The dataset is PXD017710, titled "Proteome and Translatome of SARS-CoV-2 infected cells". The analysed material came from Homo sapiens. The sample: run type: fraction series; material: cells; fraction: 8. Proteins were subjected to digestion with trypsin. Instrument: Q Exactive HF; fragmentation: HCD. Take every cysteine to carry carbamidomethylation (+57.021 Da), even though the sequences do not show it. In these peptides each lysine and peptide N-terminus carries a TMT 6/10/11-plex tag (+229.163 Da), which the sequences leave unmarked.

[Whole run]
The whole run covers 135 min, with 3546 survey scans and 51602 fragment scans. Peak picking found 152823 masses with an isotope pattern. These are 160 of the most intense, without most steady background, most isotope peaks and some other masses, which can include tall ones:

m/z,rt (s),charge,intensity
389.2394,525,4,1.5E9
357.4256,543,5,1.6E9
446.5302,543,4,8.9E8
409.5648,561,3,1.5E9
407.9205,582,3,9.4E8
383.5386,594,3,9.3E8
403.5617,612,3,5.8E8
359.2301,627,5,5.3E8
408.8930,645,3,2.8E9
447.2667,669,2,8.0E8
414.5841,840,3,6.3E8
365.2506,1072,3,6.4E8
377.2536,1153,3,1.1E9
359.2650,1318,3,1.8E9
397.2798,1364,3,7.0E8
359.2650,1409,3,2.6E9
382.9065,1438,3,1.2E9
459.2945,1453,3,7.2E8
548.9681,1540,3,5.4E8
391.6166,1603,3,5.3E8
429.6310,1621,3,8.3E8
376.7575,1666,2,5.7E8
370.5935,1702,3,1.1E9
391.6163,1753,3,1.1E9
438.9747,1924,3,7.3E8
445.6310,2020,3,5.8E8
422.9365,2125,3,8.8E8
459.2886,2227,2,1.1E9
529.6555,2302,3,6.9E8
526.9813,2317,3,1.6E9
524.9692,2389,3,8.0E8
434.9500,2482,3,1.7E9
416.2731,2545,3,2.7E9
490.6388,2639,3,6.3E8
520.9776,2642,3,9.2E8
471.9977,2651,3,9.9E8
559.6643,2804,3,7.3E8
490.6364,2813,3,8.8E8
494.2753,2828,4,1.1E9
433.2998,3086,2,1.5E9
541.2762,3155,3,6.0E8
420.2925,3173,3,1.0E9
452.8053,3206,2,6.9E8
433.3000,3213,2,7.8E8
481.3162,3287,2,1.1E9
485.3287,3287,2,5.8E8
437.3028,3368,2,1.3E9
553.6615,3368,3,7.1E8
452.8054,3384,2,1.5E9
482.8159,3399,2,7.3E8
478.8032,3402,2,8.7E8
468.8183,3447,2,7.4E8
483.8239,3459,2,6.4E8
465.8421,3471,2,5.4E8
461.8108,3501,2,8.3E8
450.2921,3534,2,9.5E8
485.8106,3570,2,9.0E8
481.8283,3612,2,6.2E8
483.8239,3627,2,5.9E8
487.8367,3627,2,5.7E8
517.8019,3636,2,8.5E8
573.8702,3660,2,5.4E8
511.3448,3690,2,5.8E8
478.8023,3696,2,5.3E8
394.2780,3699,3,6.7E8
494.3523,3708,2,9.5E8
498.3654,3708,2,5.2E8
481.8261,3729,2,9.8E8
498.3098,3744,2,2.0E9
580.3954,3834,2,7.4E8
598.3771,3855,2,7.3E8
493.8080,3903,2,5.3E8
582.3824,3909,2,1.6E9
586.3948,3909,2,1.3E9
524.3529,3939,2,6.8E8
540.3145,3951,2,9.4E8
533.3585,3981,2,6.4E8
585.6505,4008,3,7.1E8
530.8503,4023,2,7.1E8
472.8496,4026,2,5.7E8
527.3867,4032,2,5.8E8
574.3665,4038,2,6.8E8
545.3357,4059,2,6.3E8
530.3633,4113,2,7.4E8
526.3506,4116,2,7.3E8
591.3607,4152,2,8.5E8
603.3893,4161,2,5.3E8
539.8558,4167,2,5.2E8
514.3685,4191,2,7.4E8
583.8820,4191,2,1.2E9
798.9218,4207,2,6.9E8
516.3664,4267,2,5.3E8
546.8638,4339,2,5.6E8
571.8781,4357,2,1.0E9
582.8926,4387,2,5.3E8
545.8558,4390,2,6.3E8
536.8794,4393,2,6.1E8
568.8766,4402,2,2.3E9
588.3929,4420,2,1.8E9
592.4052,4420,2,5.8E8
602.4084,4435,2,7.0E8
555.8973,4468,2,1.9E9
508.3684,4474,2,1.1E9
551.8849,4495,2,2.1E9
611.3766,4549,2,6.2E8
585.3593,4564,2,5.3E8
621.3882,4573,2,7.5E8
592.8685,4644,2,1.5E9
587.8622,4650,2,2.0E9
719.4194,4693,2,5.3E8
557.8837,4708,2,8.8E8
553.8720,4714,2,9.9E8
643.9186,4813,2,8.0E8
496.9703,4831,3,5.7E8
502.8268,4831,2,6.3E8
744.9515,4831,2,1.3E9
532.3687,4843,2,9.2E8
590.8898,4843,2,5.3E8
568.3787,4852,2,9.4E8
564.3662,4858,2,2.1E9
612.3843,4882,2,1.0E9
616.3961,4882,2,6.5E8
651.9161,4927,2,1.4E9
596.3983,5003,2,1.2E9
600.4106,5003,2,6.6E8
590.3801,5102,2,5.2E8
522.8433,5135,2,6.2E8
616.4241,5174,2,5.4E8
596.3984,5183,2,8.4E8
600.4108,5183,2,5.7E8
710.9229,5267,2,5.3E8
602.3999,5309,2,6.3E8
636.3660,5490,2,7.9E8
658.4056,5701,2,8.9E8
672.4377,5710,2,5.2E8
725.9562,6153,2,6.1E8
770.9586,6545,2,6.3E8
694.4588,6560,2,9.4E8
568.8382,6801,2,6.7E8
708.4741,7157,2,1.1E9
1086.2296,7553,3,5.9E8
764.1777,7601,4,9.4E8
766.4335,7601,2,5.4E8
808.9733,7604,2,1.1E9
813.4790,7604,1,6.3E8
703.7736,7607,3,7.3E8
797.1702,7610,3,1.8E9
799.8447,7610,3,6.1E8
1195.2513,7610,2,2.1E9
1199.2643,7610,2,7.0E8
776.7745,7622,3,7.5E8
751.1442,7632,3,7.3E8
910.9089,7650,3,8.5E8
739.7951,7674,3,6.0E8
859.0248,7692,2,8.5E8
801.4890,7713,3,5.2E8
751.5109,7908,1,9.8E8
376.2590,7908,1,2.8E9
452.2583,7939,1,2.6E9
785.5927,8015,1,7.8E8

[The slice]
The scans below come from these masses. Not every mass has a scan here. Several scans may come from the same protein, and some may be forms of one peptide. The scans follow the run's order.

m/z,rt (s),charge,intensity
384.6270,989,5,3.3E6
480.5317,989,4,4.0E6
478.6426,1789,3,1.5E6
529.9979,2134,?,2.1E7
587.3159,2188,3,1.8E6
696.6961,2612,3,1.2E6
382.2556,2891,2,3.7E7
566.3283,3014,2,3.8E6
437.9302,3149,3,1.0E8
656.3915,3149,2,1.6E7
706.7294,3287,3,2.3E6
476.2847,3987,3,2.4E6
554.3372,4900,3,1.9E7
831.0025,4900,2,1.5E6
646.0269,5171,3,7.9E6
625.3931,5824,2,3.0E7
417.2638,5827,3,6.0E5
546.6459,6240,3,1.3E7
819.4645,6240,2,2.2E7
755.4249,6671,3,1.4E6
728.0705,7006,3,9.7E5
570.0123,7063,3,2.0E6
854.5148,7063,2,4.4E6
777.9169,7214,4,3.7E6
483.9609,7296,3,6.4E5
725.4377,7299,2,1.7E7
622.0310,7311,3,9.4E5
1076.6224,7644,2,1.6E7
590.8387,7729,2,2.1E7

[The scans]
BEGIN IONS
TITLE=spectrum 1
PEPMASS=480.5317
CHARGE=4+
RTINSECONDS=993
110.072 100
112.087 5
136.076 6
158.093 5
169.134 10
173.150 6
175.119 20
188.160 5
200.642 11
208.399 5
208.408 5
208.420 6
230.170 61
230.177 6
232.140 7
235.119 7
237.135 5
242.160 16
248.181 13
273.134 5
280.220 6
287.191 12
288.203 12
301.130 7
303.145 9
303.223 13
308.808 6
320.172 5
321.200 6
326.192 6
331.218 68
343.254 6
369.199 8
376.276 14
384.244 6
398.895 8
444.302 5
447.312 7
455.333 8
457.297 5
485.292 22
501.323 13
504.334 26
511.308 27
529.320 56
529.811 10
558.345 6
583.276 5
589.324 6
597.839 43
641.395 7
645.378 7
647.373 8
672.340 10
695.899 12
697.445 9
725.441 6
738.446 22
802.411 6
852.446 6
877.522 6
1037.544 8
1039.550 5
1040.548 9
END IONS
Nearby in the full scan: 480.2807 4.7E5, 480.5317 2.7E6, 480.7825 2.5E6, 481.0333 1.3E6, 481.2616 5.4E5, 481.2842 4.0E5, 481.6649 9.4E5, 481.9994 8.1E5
Peaks accounted for:
376.276	y1+ +K
447.312	y2+ +A
504.334	y3+ +G
641.395	y4+ +H
321.200	y4++
738.446	y5+ +P
597.839	y8++ +HYR
398.895	y8+++
647.373	y9++ +V
695.899	y10++ +P
331.218	b1+ +T
529.320	b3+ +PT
725.441	b5+ +PV
877.522	y6-NH3+
589.324	y8-NH3++
511.308	b3-H2O+
303.223	a1+
501.323	a3+
697.445	a5+
235.119	internal-PH
237.135	internal-VH
273.134	internal-HY-CO
301.130	internal-HY
320.172	internal-YR
110.072	imm H
112.087	imm R-NH3
136.076	imm Y
230.170	cleaved tag
Proposed peptide: TPTPVHYRPHGAK (99%)
Protein: Large ribosomal subunit protein bL28m (MRPL28, Q13084)

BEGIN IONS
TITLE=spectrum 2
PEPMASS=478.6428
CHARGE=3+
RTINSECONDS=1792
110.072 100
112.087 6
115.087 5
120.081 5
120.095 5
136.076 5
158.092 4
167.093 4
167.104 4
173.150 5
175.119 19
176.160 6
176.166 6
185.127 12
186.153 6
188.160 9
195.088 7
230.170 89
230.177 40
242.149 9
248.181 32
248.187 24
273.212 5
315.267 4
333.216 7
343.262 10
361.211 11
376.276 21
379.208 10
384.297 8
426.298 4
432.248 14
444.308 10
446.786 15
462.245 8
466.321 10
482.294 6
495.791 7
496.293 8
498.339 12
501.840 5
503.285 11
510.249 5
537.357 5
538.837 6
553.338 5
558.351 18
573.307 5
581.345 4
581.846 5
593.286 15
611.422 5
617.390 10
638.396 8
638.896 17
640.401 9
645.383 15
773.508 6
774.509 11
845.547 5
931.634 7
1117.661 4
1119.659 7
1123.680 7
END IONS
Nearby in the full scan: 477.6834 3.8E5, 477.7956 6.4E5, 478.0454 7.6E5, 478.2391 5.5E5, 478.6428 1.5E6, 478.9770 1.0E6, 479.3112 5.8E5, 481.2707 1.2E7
Peaks accounted for:
376.276	y1+ +K
931.634	y4+ +PTK
466.321	y4++
501.840	y5++ +A
537.357	y6++ +A
361.211	b1+ +M
432.248	b2+ +A
503.285	b3+ +A
333.216	a1+
230.170	cleaved tag
Proposed peptide: MAAPTKK (90%)
Protein: Putative GTP-binding protein 6 (GTPBP6, O43824)

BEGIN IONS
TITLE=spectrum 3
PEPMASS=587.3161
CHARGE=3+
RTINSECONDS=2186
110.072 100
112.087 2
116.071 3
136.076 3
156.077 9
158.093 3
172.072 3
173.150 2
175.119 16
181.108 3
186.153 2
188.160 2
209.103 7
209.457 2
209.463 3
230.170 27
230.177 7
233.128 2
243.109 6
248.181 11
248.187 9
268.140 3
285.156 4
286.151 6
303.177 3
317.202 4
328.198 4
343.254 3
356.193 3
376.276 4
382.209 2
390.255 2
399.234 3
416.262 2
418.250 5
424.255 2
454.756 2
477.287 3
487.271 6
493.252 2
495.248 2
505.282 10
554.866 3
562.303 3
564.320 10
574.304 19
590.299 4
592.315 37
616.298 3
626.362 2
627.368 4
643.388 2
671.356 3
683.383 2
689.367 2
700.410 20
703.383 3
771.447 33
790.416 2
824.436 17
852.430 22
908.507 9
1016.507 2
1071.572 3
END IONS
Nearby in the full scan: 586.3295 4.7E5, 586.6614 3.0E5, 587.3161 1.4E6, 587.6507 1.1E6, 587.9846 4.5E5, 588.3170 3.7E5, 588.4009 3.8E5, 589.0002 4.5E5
Peaks accounted for:
175.119	y1+ +R
303.177	y2+ +Q
416.262	y3+ +L
643.388	y5+ +NL
700.410	y6+ +G
771.447	y7+ +A
908.507	y8+ +H
454.756	y8++
1071.572	y9+ +Y
317.202	b1+ +S
418.250	b2+ +T
505.282	b3+ +S
592.315	b4+ +S
689.367	b5+ +P
852.430	b6+ +Y
495.248	b7++ +H
616.298	b10++ +AGN
158.093	y1-NH3+
286.151	y2-NH3+
399.234	y3-NH3+
626.362	y5-NH3+
683.383	y6-NH3+
487.271	b3-H2O+
574.304	b4-H2O+
671.356	b5-H2O+
390.255	a2+
477.287	a3+
564.320	a4+
824.436	a6+
172.072	internal-GN
181.108	internal-HA-CO
209.103	internal-HA
243.109	internal-AGN
285.156	internal-GNL
356.193	internal-AGNL
110.072	imm H
112.087	imm R-NH3
136.076	imm Y
230.170	cleaved tag
Proposed peptide: STSSPYHAGNLLQR (99%)
Protein: Inactive tyrosine-protein kinase PEAK1 (PEAK1, Q9H792)

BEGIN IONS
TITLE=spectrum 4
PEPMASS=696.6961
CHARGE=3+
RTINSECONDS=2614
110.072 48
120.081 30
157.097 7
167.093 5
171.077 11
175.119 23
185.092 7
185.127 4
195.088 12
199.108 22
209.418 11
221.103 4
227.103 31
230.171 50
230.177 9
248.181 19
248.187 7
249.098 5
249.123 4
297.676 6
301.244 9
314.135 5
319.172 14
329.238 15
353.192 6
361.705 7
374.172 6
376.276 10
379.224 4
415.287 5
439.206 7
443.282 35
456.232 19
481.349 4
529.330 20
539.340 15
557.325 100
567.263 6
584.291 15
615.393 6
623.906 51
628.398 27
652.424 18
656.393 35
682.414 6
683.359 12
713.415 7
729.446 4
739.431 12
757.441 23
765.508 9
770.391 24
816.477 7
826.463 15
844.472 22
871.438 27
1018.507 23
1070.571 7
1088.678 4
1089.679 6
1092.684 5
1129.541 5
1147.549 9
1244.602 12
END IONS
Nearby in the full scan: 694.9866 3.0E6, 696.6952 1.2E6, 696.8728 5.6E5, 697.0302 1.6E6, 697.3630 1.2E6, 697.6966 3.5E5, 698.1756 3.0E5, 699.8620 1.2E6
Peaks accounted for:
175.119	y1+ +R
319.172	y3+ +GS
456.232	y4+ +H
584.291	y5+ +Q
683.359	y6+ +V
770.391	y7+ +S
871.438	y8+ +T
1018.507	y9+ +F
1147.549	y10+ +E
1244.602	y11+ +P
329.238	b1+ +V
443.282	b2+ +N
557.325	b3+ +N
656.393	b4+ +V
757.441	b5+ +T
844.472	b6+ +S
1070.571	b8+ +PE
439.206	y4-NH3+
567.263	y5-NH3+
1129.541	y10-H2O+
739.431	b5-H2O+
826.463	b6-H2O+
301.244	a1+
415.287	a2+
529.330	a3+
628.398	a4+
729.446	a5+
816.477	a6+
157.097	internal-SP-CO
167.093	internal-HG-CO
185.092	internal-SP
195.088	internal-HG
199.108	internal-PE-CO
227.103	internal-PE
249.123	internal-FT
314.135	internal-SPE
374.172	internal-PEF
110.072	imm H
120.081	imm F
230.171	cleaved tag
Proposed peptide: VNNVTSPEFTSVQHGSR (99%)
Protein: Serine/threonine-protein kinase SMG1 (SMG1, Q96Q15) (or a close relative)

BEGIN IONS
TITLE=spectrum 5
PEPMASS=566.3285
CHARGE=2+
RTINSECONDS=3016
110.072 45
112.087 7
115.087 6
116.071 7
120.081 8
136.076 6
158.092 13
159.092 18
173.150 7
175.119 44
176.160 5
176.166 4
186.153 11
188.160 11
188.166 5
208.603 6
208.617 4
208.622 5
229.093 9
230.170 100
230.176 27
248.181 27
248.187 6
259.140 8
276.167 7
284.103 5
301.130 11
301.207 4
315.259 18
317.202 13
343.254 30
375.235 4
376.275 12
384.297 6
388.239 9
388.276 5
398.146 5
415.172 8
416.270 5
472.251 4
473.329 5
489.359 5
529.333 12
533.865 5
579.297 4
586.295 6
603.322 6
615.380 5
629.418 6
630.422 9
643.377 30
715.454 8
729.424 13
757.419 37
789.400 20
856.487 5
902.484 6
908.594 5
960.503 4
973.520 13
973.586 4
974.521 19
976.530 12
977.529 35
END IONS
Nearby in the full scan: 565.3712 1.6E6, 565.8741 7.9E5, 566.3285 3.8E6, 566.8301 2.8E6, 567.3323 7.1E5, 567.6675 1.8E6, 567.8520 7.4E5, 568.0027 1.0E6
Peaks accounted for:
175.119	y1+ +R
276.167	y2+ +T
375.235	y3+ +V
603.322	y5+ +NN
789.400	y6+ +W
343.254	b1+ +I
529.333	b2+ +W
643.377	b3+ +N
757.419	b4+ +N
856.487	b5+ +V
158.092	y1-NH3+
259.140	y2-NH3+
472.251	y4-NH3+
586.295	y5-NH3+
315.259	a1+
615.380	a3+
729.424	a4+
415.172	internal-WNN
112.087	imm R-NH3
159.092	imm W
230.170	cleaved tag
Proposed peptide: IWNNVTR (99%)
Protein: Valine--tRNA ligase (VARS1, P26640)

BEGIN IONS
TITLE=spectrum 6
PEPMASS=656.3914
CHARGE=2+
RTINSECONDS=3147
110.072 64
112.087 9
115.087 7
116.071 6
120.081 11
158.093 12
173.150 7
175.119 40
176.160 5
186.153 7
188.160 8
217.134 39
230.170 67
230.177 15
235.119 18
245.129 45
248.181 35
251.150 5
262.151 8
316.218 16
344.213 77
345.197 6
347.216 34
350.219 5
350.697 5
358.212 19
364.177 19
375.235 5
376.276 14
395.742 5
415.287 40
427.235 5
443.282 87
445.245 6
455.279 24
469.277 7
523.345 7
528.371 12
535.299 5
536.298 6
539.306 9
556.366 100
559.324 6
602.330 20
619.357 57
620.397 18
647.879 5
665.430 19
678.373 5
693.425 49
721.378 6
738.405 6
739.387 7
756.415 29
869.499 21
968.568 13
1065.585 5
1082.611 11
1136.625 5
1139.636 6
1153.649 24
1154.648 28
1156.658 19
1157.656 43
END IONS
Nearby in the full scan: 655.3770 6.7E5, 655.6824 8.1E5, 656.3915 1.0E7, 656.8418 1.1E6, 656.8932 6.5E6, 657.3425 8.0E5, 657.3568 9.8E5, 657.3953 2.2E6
Peaks accounted for:
175.119	y1+ +R
262.151	y2+ +S
375.235	y3+ +L
619.357	y5+ +PF
756.415	y6+ +H
869.499	y7+ +I
968.568	y8+ +V
344.213	b1+ +N
443.282	b2+ +V
556.366	b3+ +I
693.425	b4+ +H
347.216	b4++
395.742	b5++ +P
469.277	b6++ +F
158.093	y1-NH3+
358.212	y3-NH3+
602.330	y5-NH3+
738.405	y6-H2O+
739.387	y6-NH3+
316.218	a1+
415.287	a2+
528.371	a3+
665.430	a4+
647.879	p-NH3++
217.134	internal-PF-CO
235.119	internal-HP
245.129	internal-PF
251.150	internal-IH
350.219	internal-VIH
445.245	internal-PFLS
110.072	imm H
112.087	imm R-NH3
120.081	imm F
230.170	cleaved tag
Proposed peptide: NVIHPFLSR (99%)
Protein: Valine--tRNA ligase (VARS1, P26640)

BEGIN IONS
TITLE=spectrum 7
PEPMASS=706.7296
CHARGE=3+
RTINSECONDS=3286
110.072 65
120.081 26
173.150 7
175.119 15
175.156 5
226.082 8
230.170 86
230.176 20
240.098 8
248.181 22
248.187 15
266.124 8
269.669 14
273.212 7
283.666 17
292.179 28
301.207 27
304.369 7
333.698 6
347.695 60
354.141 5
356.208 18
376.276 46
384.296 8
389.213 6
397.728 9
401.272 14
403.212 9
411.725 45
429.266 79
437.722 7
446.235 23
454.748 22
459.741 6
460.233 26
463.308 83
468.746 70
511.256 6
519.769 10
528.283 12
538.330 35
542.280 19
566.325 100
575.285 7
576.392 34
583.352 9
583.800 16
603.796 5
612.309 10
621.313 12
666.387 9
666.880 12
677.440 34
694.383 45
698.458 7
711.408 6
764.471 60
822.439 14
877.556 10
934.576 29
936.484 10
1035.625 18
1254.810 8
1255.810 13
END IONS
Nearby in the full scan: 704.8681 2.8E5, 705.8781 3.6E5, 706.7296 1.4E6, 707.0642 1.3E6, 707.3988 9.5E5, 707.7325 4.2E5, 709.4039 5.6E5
Peaks accounted for:
376.276	y1+ +K
463.308	y2+ +S
576.392	y3+ +L
677.440	y4+ +T
764.471	y5+ +S
877.556	y6+ +L
934.576	y7+ +G
1035.625	y8+ +T
301.207	b1+ +A
429.266	b2+ +Q
566.325	b3+ +H
283.666	b3++
694.383	b4+ +Q
347.695	b4++
822.439	b5+ +Q
411.725	b5++
936.484	b6+ +N
468.746	b6++
542.280	b7++ +F
621.313	b9++ +TG
403.212	b5-NH3++
459.741	b6-H2O++
460.233	b6-NH3++
583.800	b8-H2O++
612.309	b9-H2O++
273.212	a1+
401.272	a2+
538.330	a3+
666.387	a4+
266.124	internal-QH
110.072	imm H
120.081	imm F
230.170	cleaved tag
Proposed peptide: AQHQQNFTGLSTLSK (99%)
Protein: Serine/threonine-protein kinase SMG1 (SMG1, Q96Q15)

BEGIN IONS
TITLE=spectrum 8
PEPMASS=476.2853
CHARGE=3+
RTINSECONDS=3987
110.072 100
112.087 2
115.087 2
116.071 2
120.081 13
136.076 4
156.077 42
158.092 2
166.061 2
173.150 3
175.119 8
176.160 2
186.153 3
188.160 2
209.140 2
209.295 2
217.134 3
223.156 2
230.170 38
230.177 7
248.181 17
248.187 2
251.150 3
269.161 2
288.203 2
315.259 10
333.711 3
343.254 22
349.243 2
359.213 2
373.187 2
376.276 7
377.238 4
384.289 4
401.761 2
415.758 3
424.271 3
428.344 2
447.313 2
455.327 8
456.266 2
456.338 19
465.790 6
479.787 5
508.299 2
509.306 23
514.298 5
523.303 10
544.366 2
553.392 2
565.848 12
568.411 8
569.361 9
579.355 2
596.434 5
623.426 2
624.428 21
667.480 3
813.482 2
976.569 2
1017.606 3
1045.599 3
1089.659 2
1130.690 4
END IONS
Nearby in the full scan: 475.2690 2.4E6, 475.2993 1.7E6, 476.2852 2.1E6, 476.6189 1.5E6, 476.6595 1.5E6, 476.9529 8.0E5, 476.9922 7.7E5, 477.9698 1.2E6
Peaks accounted for:
156.077	y1+ +H
269.161	y2+ +I
343.254	b1+ +L
415.758	b5++
479.787	b6++ +Q
1045.599	b7+ +S
523.303	b7++
251.150	y2-H2O+
569.361	b3-NH3+
333.711	b4-NH3++
813.482	b5-NH3+
514.298	b7-H2O++
315.259	a1+
1017.606	a7+
373.187	internal-PFQ
110.072	imm H
112.087	imm R-NH3
120.081	imm F
230.170	cleaved tag
Proposed peptide: LSRPFQSIIH (50%) / LSRPFQSLIH (50%)
Protein: Mitogen-activated protein kinase 14 (MAPK14, Q16539) (or a close relative)

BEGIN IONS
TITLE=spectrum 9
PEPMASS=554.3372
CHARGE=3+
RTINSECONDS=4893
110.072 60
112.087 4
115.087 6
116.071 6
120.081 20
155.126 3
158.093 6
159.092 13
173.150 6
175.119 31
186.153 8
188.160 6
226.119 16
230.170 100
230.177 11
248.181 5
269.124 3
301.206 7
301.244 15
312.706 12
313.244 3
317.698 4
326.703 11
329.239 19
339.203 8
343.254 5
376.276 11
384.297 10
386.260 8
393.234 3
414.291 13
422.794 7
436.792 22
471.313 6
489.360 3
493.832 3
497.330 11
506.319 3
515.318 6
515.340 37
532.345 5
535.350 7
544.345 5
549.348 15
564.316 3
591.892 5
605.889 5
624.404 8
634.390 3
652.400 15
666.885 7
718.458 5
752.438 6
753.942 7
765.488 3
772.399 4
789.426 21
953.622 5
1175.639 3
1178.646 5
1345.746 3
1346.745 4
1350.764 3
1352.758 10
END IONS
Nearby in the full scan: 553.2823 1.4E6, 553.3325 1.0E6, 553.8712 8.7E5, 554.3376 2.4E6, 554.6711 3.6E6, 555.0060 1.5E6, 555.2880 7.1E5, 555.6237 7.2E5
Peaks accounted for:
175.119	y1+ +R
226.119	y3++ +FE
564.316	y4+ +L
789.426	y6+ +PQ
666.885	y8++ +WK
329.239	b1+ +V
515.318	b2+ +W
436.792	b3++ +K
549.348	b5++ +PQ
605.889	b6++ +L
158.093	y1-NH3+
772.399	y6-NH3+
301.244	a1+
339.203	internal-PQL
112.087	imm R-NH3
120.081	imm F
159.092	imm W
230.170	cleaved tag
Proposed peptide: VWKPQLFER (99%)
Protein: Large ribosomal subunit protein bL28m (MRPL28, Q13084)

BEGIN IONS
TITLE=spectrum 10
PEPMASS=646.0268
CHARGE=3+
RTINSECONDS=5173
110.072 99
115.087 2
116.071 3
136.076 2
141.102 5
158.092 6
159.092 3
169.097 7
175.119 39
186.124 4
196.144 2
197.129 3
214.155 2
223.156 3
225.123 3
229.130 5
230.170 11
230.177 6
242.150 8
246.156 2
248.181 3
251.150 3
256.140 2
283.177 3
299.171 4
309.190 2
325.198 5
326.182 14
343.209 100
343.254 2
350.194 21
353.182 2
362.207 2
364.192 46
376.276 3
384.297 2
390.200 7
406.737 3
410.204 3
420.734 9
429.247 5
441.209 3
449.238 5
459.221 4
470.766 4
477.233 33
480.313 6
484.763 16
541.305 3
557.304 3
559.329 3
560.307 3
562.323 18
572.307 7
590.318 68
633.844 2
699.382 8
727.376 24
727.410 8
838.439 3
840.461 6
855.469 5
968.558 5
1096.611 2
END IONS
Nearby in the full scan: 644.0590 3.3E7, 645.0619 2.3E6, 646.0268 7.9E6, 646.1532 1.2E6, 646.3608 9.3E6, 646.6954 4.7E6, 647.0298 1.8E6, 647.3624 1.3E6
Peaks accounted for:
175.119	y1+ +R
246.156	y2+ +A
343.209	y3+ +P
557.304	y5+ +VD
727.410	y7+ +GL
855.469	y8+ +Q
968.558	y9+ +L
1096.611	y10+ +Q
390.200	b1+ +C
477.233	b2+ +S
590.318	b3+ +I
727.376	b4+ +H
364.192	b4++
840.461	b5+ +L
420.734	b5++
484.763	b6++ +Q
541.305	b7++ +L
633.844	b9++ +QG
158.092	y1-NH3+
229.130	y2-NH3+
325.198	y3-H2O+
326.182	y3-NH3+
441.209	y4-NH3+
838.439	y8-NH3+
459.221	b2-H2O+
572.307	b3-H2O+
362.207	a1+
449.238	a2+
562.323	a3+
699.382	a4+
141.102	internal-PA-CO
169.097	internal-PA
214.155	internal-LQ-CO
223.156	internal-IH-CO
242.150	internal-LQ
251.150	internal-IH
299.171	internal-LQG
110.072	imm H
230.170	cleaved tag
Proposed peptide: CSIHLQLQGLVDPAR (99%)
Protein: Valine--tRNA ligase (VARS1, P26640)

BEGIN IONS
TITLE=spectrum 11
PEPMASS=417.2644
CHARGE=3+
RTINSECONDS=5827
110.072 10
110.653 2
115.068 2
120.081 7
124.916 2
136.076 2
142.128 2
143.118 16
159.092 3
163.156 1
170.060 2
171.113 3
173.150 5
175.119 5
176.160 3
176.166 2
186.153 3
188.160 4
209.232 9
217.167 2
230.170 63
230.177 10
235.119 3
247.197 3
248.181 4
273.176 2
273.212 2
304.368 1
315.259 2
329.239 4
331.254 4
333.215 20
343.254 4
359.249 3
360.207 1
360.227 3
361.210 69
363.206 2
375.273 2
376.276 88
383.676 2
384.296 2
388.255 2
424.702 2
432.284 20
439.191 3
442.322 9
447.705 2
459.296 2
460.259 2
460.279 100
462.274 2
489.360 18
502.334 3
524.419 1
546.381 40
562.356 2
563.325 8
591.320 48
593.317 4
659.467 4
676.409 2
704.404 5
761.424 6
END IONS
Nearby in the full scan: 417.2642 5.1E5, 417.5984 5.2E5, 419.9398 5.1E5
Peaks accounted for:
376.276	y1+ +K
489.360	y2+ +L
546.381	y3+ +G
659.467	y4+ +L
361.210	b1+ +M
460.279	b2+ +V
591.320	b3+ +M
704.404	b4+ +L
761.424	b5+ +G
359.249	y1-NH3+
333.215	a1+
432.284	a2+
563.325	a3+
676.409	a4+
143.118	internal-LG-CO
171.113	internal-LG
230.170	cleaved tag
Proposed peptide: MVMLGLK (99%)
Protein: Valine--tRNA ligase (VARS1, P26640)

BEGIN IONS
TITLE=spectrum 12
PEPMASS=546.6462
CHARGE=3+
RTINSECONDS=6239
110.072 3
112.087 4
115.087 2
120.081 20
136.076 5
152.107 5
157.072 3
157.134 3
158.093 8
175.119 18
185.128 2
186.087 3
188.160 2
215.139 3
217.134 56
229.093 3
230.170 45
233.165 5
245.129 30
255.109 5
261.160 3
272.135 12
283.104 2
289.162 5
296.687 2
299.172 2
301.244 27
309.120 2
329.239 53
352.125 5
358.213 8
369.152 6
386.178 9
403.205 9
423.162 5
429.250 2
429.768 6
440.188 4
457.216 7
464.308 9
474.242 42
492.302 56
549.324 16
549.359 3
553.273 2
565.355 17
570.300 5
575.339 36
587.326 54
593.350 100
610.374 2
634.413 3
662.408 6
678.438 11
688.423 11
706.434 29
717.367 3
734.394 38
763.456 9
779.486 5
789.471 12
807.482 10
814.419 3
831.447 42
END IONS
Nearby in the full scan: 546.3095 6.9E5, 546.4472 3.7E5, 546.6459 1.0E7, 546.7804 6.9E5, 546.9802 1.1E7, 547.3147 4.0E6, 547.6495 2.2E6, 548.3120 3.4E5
Peaks accounted for:
175.119	y1+ +R
289.162	y2+ +N
403.205	y3+ +N
474.242	y4+ +A
587.326	y5+ +L
734.394	y6+ +F
831.447	y7+ +P
329.239	b1+ +V
492.302	b2+ +Y
593.350	b3+ +T
706.434	b4+ +L
807.482	b5+ +T
158.093	y1-NH3+
272.135	y2-NH3+
386.178	y3-NH3+
457.216	y4-NH3+
570.300	y5-NH3+
717.367	y6-NH3+
814.419	y7-NH3+
575.339	b3-H2O+
688.423	b4-H2O+
789.471	b5-H2O+
301.244	a1+
464.308	a2+
565.355	a3+
678.438	a4+
779.486	a5+
157.134	internal-LA-CO
185.128	internal-LA
186.087	internal-AN
215.139	internal-TL
217.134	internal-PF-CO
229.093	internal-NN
233.165	internal-FL-CO
245.129	internal-PF
261.160	internal-FL
299.172	internal-LAN
358.213	internal-PFL
429.250	internal-PFLA
112.087	imm R-NH3
120.081	imm F
136.076	imm Y
230.170	cleaved tag
Proposed peptide: VYTLTPFLANNR (99%)
Protein: Beta-arrestin-1 (ARRB1, P49407)

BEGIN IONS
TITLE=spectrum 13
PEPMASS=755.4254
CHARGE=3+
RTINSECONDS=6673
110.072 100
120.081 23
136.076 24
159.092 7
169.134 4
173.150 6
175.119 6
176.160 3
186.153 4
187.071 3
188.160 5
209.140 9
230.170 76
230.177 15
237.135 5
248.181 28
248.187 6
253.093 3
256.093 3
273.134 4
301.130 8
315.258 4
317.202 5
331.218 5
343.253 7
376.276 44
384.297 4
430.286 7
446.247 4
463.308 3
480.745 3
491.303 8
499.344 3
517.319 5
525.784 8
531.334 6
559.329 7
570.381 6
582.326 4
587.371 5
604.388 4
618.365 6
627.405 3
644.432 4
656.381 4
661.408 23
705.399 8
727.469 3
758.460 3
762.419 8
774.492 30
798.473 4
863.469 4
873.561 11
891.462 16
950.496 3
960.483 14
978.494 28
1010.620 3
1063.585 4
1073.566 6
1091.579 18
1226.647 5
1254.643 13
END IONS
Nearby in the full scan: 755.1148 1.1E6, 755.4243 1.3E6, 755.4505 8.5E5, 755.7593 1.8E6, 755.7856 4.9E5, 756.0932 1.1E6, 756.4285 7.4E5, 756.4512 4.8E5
Peaks accounted for:
376.276	y1+ +K
491.303	y2+ +D
604.388	y3+ +L
661.408	y4+ +G
774.492	y5+ +L
873.561	y6+ +V
1010.620	y7+ +H
317.202	b1+ +S
430.286	b2+ +L
517.319	b3+ +S
618.365	b4+ +T
705.399	b5+ +S
762.419	b6+ +G
891.462	b7+ +E
978.494	b8+ +S
1091.579	b9+ +L
1254.643	b10+ +Y
960.483	b8-H2O+
1073.566	b9-H2O+
863.469	a7+
950.496	a8+
1063.585	a9+
1226.647	a10+
187.071	internal-GE
209.140	internal-HV-CO
237.135	internal-HV
273.134	internal-YH-CO
301.130	internal-YH
110.072	imm H
136.076	imm Y
230.170	cleaved tag
Proposed peptide: SLSTSGESLYHVLGLDK (99%)
Protein: DnaJ homolog subfamily C member 5 (DNAJC5, Q9H3Z4)

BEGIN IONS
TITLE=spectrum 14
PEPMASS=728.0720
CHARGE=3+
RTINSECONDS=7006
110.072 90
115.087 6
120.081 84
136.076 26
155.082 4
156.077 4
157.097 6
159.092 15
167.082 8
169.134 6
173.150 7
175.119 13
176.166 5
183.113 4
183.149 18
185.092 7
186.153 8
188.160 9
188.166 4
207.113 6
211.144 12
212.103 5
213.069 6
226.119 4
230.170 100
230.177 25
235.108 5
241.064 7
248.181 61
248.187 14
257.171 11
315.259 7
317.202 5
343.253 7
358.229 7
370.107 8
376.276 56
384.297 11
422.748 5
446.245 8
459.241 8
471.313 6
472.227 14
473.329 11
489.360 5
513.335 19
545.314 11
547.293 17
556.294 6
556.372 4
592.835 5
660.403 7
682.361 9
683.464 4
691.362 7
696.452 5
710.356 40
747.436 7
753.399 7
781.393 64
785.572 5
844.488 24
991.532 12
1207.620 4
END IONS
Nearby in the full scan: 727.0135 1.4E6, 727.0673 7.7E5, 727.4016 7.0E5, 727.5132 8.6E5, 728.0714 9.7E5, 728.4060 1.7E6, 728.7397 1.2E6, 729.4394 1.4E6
Peaks accounted for:
376.276	y1+ +K
513.335	y2+ +H
257.171	y2++
660.403	y3+ +F
747.436	y4+ +S
844.488	y5+ +P
422.748	y5++
317.202	b1+ +S
446.245	b2+ +E
547.293	b3+ +T
710.356	b4+ +Y
781.393	b5+ +A
991.532	b7+ +PL
1207.620	b9-H2O+
682.361	a4+
753.399	a5+
157.097	internal-PS-CO
167.082	internal-PS-H2O
183.149	internal-PL-CO
185.092	internal-PS
207.113	internal-YA-CO
211.144	internal-PL
235.108	internal-YA
110.072	imm H
120.081	imm F
136.076	imm Y
230.170	cleaved tag
Proposed peptide: SETYAPLFSLPSFHK (99%)
Protein: Serine/threonine-protein kinase SMG1 (SMG1, Q96Q15)

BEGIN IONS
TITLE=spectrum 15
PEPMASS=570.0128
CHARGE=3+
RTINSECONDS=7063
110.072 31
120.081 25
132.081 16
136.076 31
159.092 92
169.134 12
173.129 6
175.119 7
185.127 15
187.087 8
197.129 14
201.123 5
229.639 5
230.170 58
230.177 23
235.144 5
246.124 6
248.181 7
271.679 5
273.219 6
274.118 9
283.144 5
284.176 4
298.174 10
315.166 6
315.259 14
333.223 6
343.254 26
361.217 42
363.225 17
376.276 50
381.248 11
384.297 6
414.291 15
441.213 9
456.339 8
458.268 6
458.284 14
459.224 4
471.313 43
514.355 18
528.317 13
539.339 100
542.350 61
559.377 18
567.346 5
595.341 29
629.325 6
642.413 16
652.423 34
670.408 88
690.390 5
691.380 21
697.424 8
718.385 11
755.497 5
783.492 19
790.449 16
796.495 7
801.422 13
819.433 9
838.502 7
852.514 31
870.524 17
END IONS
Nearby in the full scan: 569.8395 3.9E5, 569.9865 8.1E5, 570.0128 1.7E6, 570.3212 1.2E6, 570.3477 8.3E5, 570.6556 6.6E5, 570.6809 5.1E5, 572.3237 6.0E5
Peaks accounted for:
376.276	y1+ +K
539.339	y2+ +Y
652.423	y3+ +L
838.502	y4+ +W
343.254	b1+ +L
414.291	b2+ +A
471.313	b3+ +G
542.350	b4+ +A
670.408	b5+ +Q
783.492	b6+ +L
870.524	b7+ +S
852.514	b7-H2O+
315.259	a1+
514.355	a4+
642.413	a5+
755.497	a6+
173.129	internal-LS-CO
201.123	internal-LS
246.124	internal-SW-CO
274.118	internal-SW
136.076	imm Y
159.092	imm W
230.170	cleaved tag
Proposed peptide: LAGAQLSWLYK (99%)
Protein: Putative GTP-binding protein 6 (GTPBP6, O43824)

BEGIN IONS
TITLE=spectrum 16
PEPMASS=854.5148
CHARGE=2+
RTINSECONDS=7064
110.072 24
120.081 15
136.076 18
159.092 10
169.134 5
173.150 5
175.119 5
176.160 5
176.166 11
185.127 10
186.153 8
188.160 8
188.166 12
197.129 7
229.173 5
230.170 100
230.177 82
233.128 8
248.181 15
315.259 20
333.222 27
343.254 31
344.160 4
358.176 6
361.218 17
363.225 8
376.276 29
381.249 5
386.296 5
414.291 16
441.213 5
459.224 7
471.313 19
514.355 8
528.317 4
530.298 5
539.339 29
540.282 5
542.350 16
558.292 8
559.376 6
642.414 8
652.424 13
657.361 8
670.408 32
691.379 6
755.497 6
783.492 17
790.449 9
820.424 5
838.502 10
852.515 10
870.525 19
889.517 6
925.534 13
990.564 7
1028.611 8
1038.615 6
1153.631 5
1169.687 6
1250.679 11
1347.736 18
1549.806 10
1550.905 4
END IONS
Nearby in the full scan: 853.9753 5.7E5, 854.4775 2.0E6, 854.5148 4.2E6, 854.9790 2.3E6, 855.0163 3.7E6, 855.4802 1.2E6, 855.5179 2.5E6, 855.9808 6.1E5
Same neutral mass as scan 15, in a different charge state and at about the same time. The peaks in common include scan 15's b4+, b5+, b6+, b7+, y1+, y2+, y3+ and y4+.
Peaks accounted for:
376.276	y1+ +K
539.339	y2+ +Y
652.424	y3+ +L
838.502	y4+ +W
925.534	y5+ +S
1038.615	y6+ +L
343.254	b1+ +L
414.291	b2+ +A
471.313	b3+ +G
542.350	b4+ +A
670.408	b5+ +Q
783.492	b6+ +L
870.525	b7+ +S
1169.687	b9+ +WL
852.515	b7-H2O+
315.259	a1+
386.296	a2+
514.355	a4+
642.414	a5+
755.497	a6+
136.076	imm Y
159.092	imm W
230.170	cleaved tag
Proposed peptide: LAGAQLSWLYK (99%)
Protein: Putative GTP-binding protein 6 (GTPBP6, O43824)

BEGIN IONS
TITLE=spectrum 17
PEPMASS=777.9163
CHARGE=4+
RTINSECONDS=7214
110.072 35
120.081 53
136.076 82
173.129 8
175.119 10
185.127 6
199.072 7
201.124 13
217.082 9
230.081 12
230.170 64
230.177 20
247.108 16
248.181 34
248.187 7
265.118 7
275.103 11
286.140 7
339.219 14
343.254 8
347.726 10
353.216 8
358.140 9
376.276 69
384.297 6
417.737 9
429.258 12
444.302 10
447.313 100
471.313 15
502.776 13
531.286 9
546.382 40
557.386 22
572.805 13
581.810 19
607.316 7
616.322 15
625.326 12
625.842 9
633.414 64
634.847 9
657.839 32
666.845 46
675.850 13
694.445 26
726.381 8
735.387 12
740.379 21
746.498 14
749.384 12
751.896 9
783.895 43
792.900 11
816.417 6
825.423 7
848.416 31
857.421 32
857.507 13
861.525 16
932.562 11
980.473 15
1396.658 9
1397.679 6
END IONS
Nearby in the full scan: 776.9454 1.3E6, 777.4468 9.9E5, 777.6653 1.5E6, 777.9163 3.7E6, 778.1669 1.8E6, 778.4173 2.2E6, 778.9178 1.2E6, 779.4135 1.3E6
Peaks accounted for:
376.276	y1+ +K
447.313	y2+ +A
546.382	y3+ +V
633.414	y4+ +S
746.498	y5+ +I
861.525	y6+ +D
932.562	y7+ +A
444.302	b2+ +TI
557.386	b3+ +L
694.445	b4+ +H
347.726	b4++
857.507	b5+ +Y
429.258	b5++
502.776	b6++ +M[+15.9949]
531.286	b7++ +G
581.810	b8++ +T
625.326	b9++ +S
675.850	b10++ +T
749.384	b11++ +F
792.900	b12++ +S
857.421	b13++ +E
572.805	b8-H2O++
616.322	b9-H2O++
666.845	b10-H2O++
740.379	b11-H2O++
783.895	b12-H2O++
848.416	b13-H2O++
980.473	b15-H2O++
173.129	internal-TV-CO
199.072	internal-SE-H2O
201.124	internal-TV
217.082	internal-SE
247.108	internal-YT-H2O
265.118	internal-YT
286.140	internal-VAD
110.072	imm H
120.081	imm F
136.076	imm Y
230.170	cleaved tag
Proposed peptide: TILHYM[+15.9949]GTSTFSEYTVVADISVAK with an M+1 precursor (99%)
Protein: Alcohol dehydrogenase class-3 (ADH5, P11766)

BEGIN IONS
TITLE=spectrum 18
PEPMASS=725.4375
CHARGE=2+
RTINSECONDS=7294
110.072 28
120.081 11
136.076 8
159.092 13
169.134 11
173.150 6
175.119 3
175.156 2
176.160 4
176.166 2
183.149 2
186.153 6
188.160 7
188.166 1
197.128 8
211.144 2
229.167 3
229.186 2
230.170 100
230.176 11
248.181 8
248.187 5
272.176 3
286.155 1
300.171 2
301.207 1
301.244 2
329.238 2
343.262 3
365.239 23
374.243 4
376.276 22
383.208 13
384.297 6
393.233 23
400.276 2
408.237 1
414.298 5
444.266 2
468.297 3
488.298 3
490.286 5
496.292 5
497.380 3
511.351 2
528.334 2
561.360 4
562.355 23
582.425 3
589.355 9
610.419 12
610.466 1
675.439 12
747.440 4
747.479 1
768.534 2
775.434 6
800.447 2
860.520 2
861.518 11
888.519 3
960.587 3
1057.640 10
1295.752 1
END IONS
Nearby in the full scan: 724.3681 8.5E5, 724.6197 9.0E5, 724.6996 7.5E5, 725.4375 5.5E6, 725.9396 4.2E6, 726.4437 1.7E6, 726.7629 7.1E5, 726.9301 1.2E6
Peaks accounted for:
376.276	y1+ +K
562.355	y2+ +W
675.439	y3+ +L
861.518	y4+ +W
960.587	y5+ +V
1057.640	y6+ +P
393.233	b1+ +Y
490.286	b2+ +P
589.355	b3+ +V
775.434	b4+ +W
888.519	b5+ +L
365.239	a1+
561.360	a3+
747.440	a4+
860.520	a5+
383.208	internal-PVW
496.292	internal-PVWL
136.076	imm Y
159.092	imm W
230.170	cleaved tag
Proposed peptide: YPVWLWK (99%)
Protein: Large ribosomal subunit protein bL28m (MRPL28, Q13084)

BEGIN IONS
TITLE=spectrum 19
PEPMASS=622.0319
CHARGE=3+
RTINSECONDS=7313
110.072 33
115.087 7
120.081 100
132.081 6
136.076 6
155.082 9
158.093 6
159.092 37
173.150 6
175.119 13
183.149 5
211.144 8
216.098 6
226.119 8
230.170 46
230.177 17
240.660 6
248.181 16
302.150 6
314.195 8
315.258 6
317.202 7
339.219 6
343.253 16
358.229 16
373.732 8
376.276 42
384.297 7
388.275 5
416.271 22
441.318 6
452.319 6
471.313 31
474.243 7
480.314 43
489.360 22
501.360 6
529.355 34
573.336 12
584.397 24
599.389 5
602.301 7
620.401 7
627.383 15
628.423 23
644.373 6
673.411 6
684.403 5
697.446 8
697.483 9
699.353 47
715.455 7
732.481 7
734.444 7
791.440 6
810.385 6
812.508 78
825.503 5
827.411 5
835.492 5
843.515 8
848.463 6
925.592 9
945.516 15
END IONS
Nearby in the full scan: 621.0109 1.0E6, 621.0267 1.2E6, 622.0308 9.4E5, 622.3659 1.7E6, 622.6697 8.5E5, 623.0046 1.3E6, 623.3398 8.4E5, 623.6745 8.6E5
Peaks accounted for:
376.276	y1+ +K
489.360	y2+ +L
620.401	y3+ +M
734.444	y4+ +N
835.492	y5+ +T
317.202	b1+ +S
416.271	b2+ +V
529.355	b3+ +I
628.423	b4+ +V
715.455	b5+ +S
843.515	b6+ +Q
697.446	b5-H2O+
825.503	b6-H2O+
388.275	a2+
501.360	a3+
159.092	imm W
230.170	cleaved tag
Proposed peptide: SVIVSQWTNMLK (99%)
Protein: Transcription termination factor 2 (TTF2, Q9UNY4)

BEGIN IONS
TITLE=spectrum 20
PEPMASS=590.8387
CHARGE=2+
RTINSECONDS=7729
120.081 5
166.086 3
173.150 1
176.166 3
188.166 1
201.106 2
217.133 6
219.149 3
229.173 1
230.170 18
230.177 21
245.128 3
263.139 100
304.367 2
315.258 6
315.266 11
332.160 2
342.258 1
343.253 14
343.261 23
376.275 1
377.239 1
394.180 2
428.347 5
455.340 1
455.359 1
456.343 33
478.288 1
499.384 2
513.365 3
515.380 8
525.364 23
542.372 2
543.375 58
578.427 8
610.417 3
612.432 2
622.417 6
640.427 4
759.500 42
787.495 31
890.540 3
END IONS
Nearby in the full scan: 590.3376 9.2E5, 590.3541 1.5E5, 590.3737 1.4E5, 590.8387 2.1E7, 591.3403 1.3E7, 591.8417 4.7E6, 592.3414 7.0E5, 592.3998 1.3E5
Peaks accounted for:
166.086	y1+ +F
263.139	y2+ +P
394.180	y3+ +M
343.253	b1+ +L
456.343	b2+ +L
543.375	b3+ +S
640.427	b4+ +P
787.495	b5+ +F
245.128	y2-H2O+
525.364	b3-H2O+
622.417	b4-H2O+
315.258	a1+
428.347	a2+
515.380	a3+
612.432	a4+
759.500	a5+
332.160	internal-SPF
120.081	imm F
230.170	cleaved tag
Proposed peptide: LLSPFMPF (99%)
Protein: Valine--tRNA ligase (VARS1, P26640)

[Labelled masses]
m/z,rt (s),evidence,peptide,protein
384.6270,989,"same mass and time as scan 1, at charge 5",TPTPVHYRPHGAK,MRPL28
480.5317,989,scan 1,TPTPVHYRPHGAK,MRPL28
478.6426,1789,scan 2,MAAPTKK,GTPBP6
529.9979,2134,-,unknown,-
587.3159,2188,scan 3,STSSPYHAGNLLQR,PEAK1
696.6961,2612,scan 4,VNNVTSPEFTSVQHGSR,SMG1 (or a close relative)
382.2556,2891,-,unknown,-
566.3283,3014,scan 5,IWNNVTR,VARS1
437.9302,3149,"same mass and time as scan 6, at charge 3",NVIHPFLSR,VARS1
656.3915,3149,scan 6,NVIHPFLSR,VARS1
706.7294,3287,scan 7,AQHQQNFTGLSTLSK,SMG1
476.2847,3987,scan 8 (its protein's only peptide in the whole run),LSRPFQSIIH (I or L uncertain),MAPK14 (or a close relative) (rests on one peptide)
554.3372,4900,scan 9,VWKPQLFER,MRPL28
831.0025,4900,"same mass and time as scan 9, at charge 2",VWKPQLFER,MRPL28
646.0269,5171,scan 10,CSIHLQLQGLVDPAR,VARS1
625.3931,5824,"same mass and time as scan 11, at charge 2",MVMLGLK,VARS1
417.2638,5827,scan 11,MVMLGLK,VARS1
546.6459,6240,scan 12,VYTLTPFLANNR,ARRB1
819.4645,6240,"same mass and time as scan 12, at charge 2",VYTLTPFLANNR,ARRB1
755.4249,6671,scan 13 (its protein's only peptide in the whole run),SLSTSGESLYHVLGLDK,DNAJC5 (rests on one peptide)
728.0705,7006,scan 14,SETYAPLFSLPSFHK,SMG1
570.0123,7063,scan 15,LAGAQLSWLYK,GTPBP6
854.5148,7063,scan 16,LAGAQLSWLYK,GTPBP6
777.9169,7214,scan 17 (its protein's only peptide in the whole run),TILHYM[+15.9949]GTSTFSEYTVVADISVAK with an M+1 precursor,ADH5 (rests on one peptide)
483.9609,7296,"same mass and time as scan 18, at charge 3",YPVWLWK,MRPL28
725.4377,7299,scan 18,YPVWLWK,MRPL28
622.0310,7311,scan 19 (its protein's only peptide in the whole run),SVIVSQWTNMLK,TTF2 (rests on one peptide)
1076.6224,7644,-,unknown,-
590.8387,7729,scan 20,LLSPFMPF,VARS1

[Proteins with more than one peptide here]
- Scans 1, 9 and 18: 3 peptides of Large ribosomal subunit protein bL28m (MRPL28, Q13084). These scans cover residues 6-12, 37-49 and 104-112 of its 256 residues.
- Scans 2, 15 and 16: 2 peptides of Putative GTP-binding protein 6 (GTPBP6, O43824). These scans cover residues 181-187 and 470-480 of its 516 residues.
- Scans 4, 7 and 14: 3 peptides of Serine/threonine-protein kinase SMG1 (SMG1, Q96Q15). These scans cover residues 110-126, 745-759 and 1549-1563 of its 3661 residues. 1 of the peptides could also come from a close relative.
- Scans 5, 6, 10, 11 and 20: 5 peptides of Valine--tRNA ligase (VARS1, P26640). These scans cover residues 183-189, 563-571, 833-839, 1059-1066 and 1185-1199 of its 1264 residues.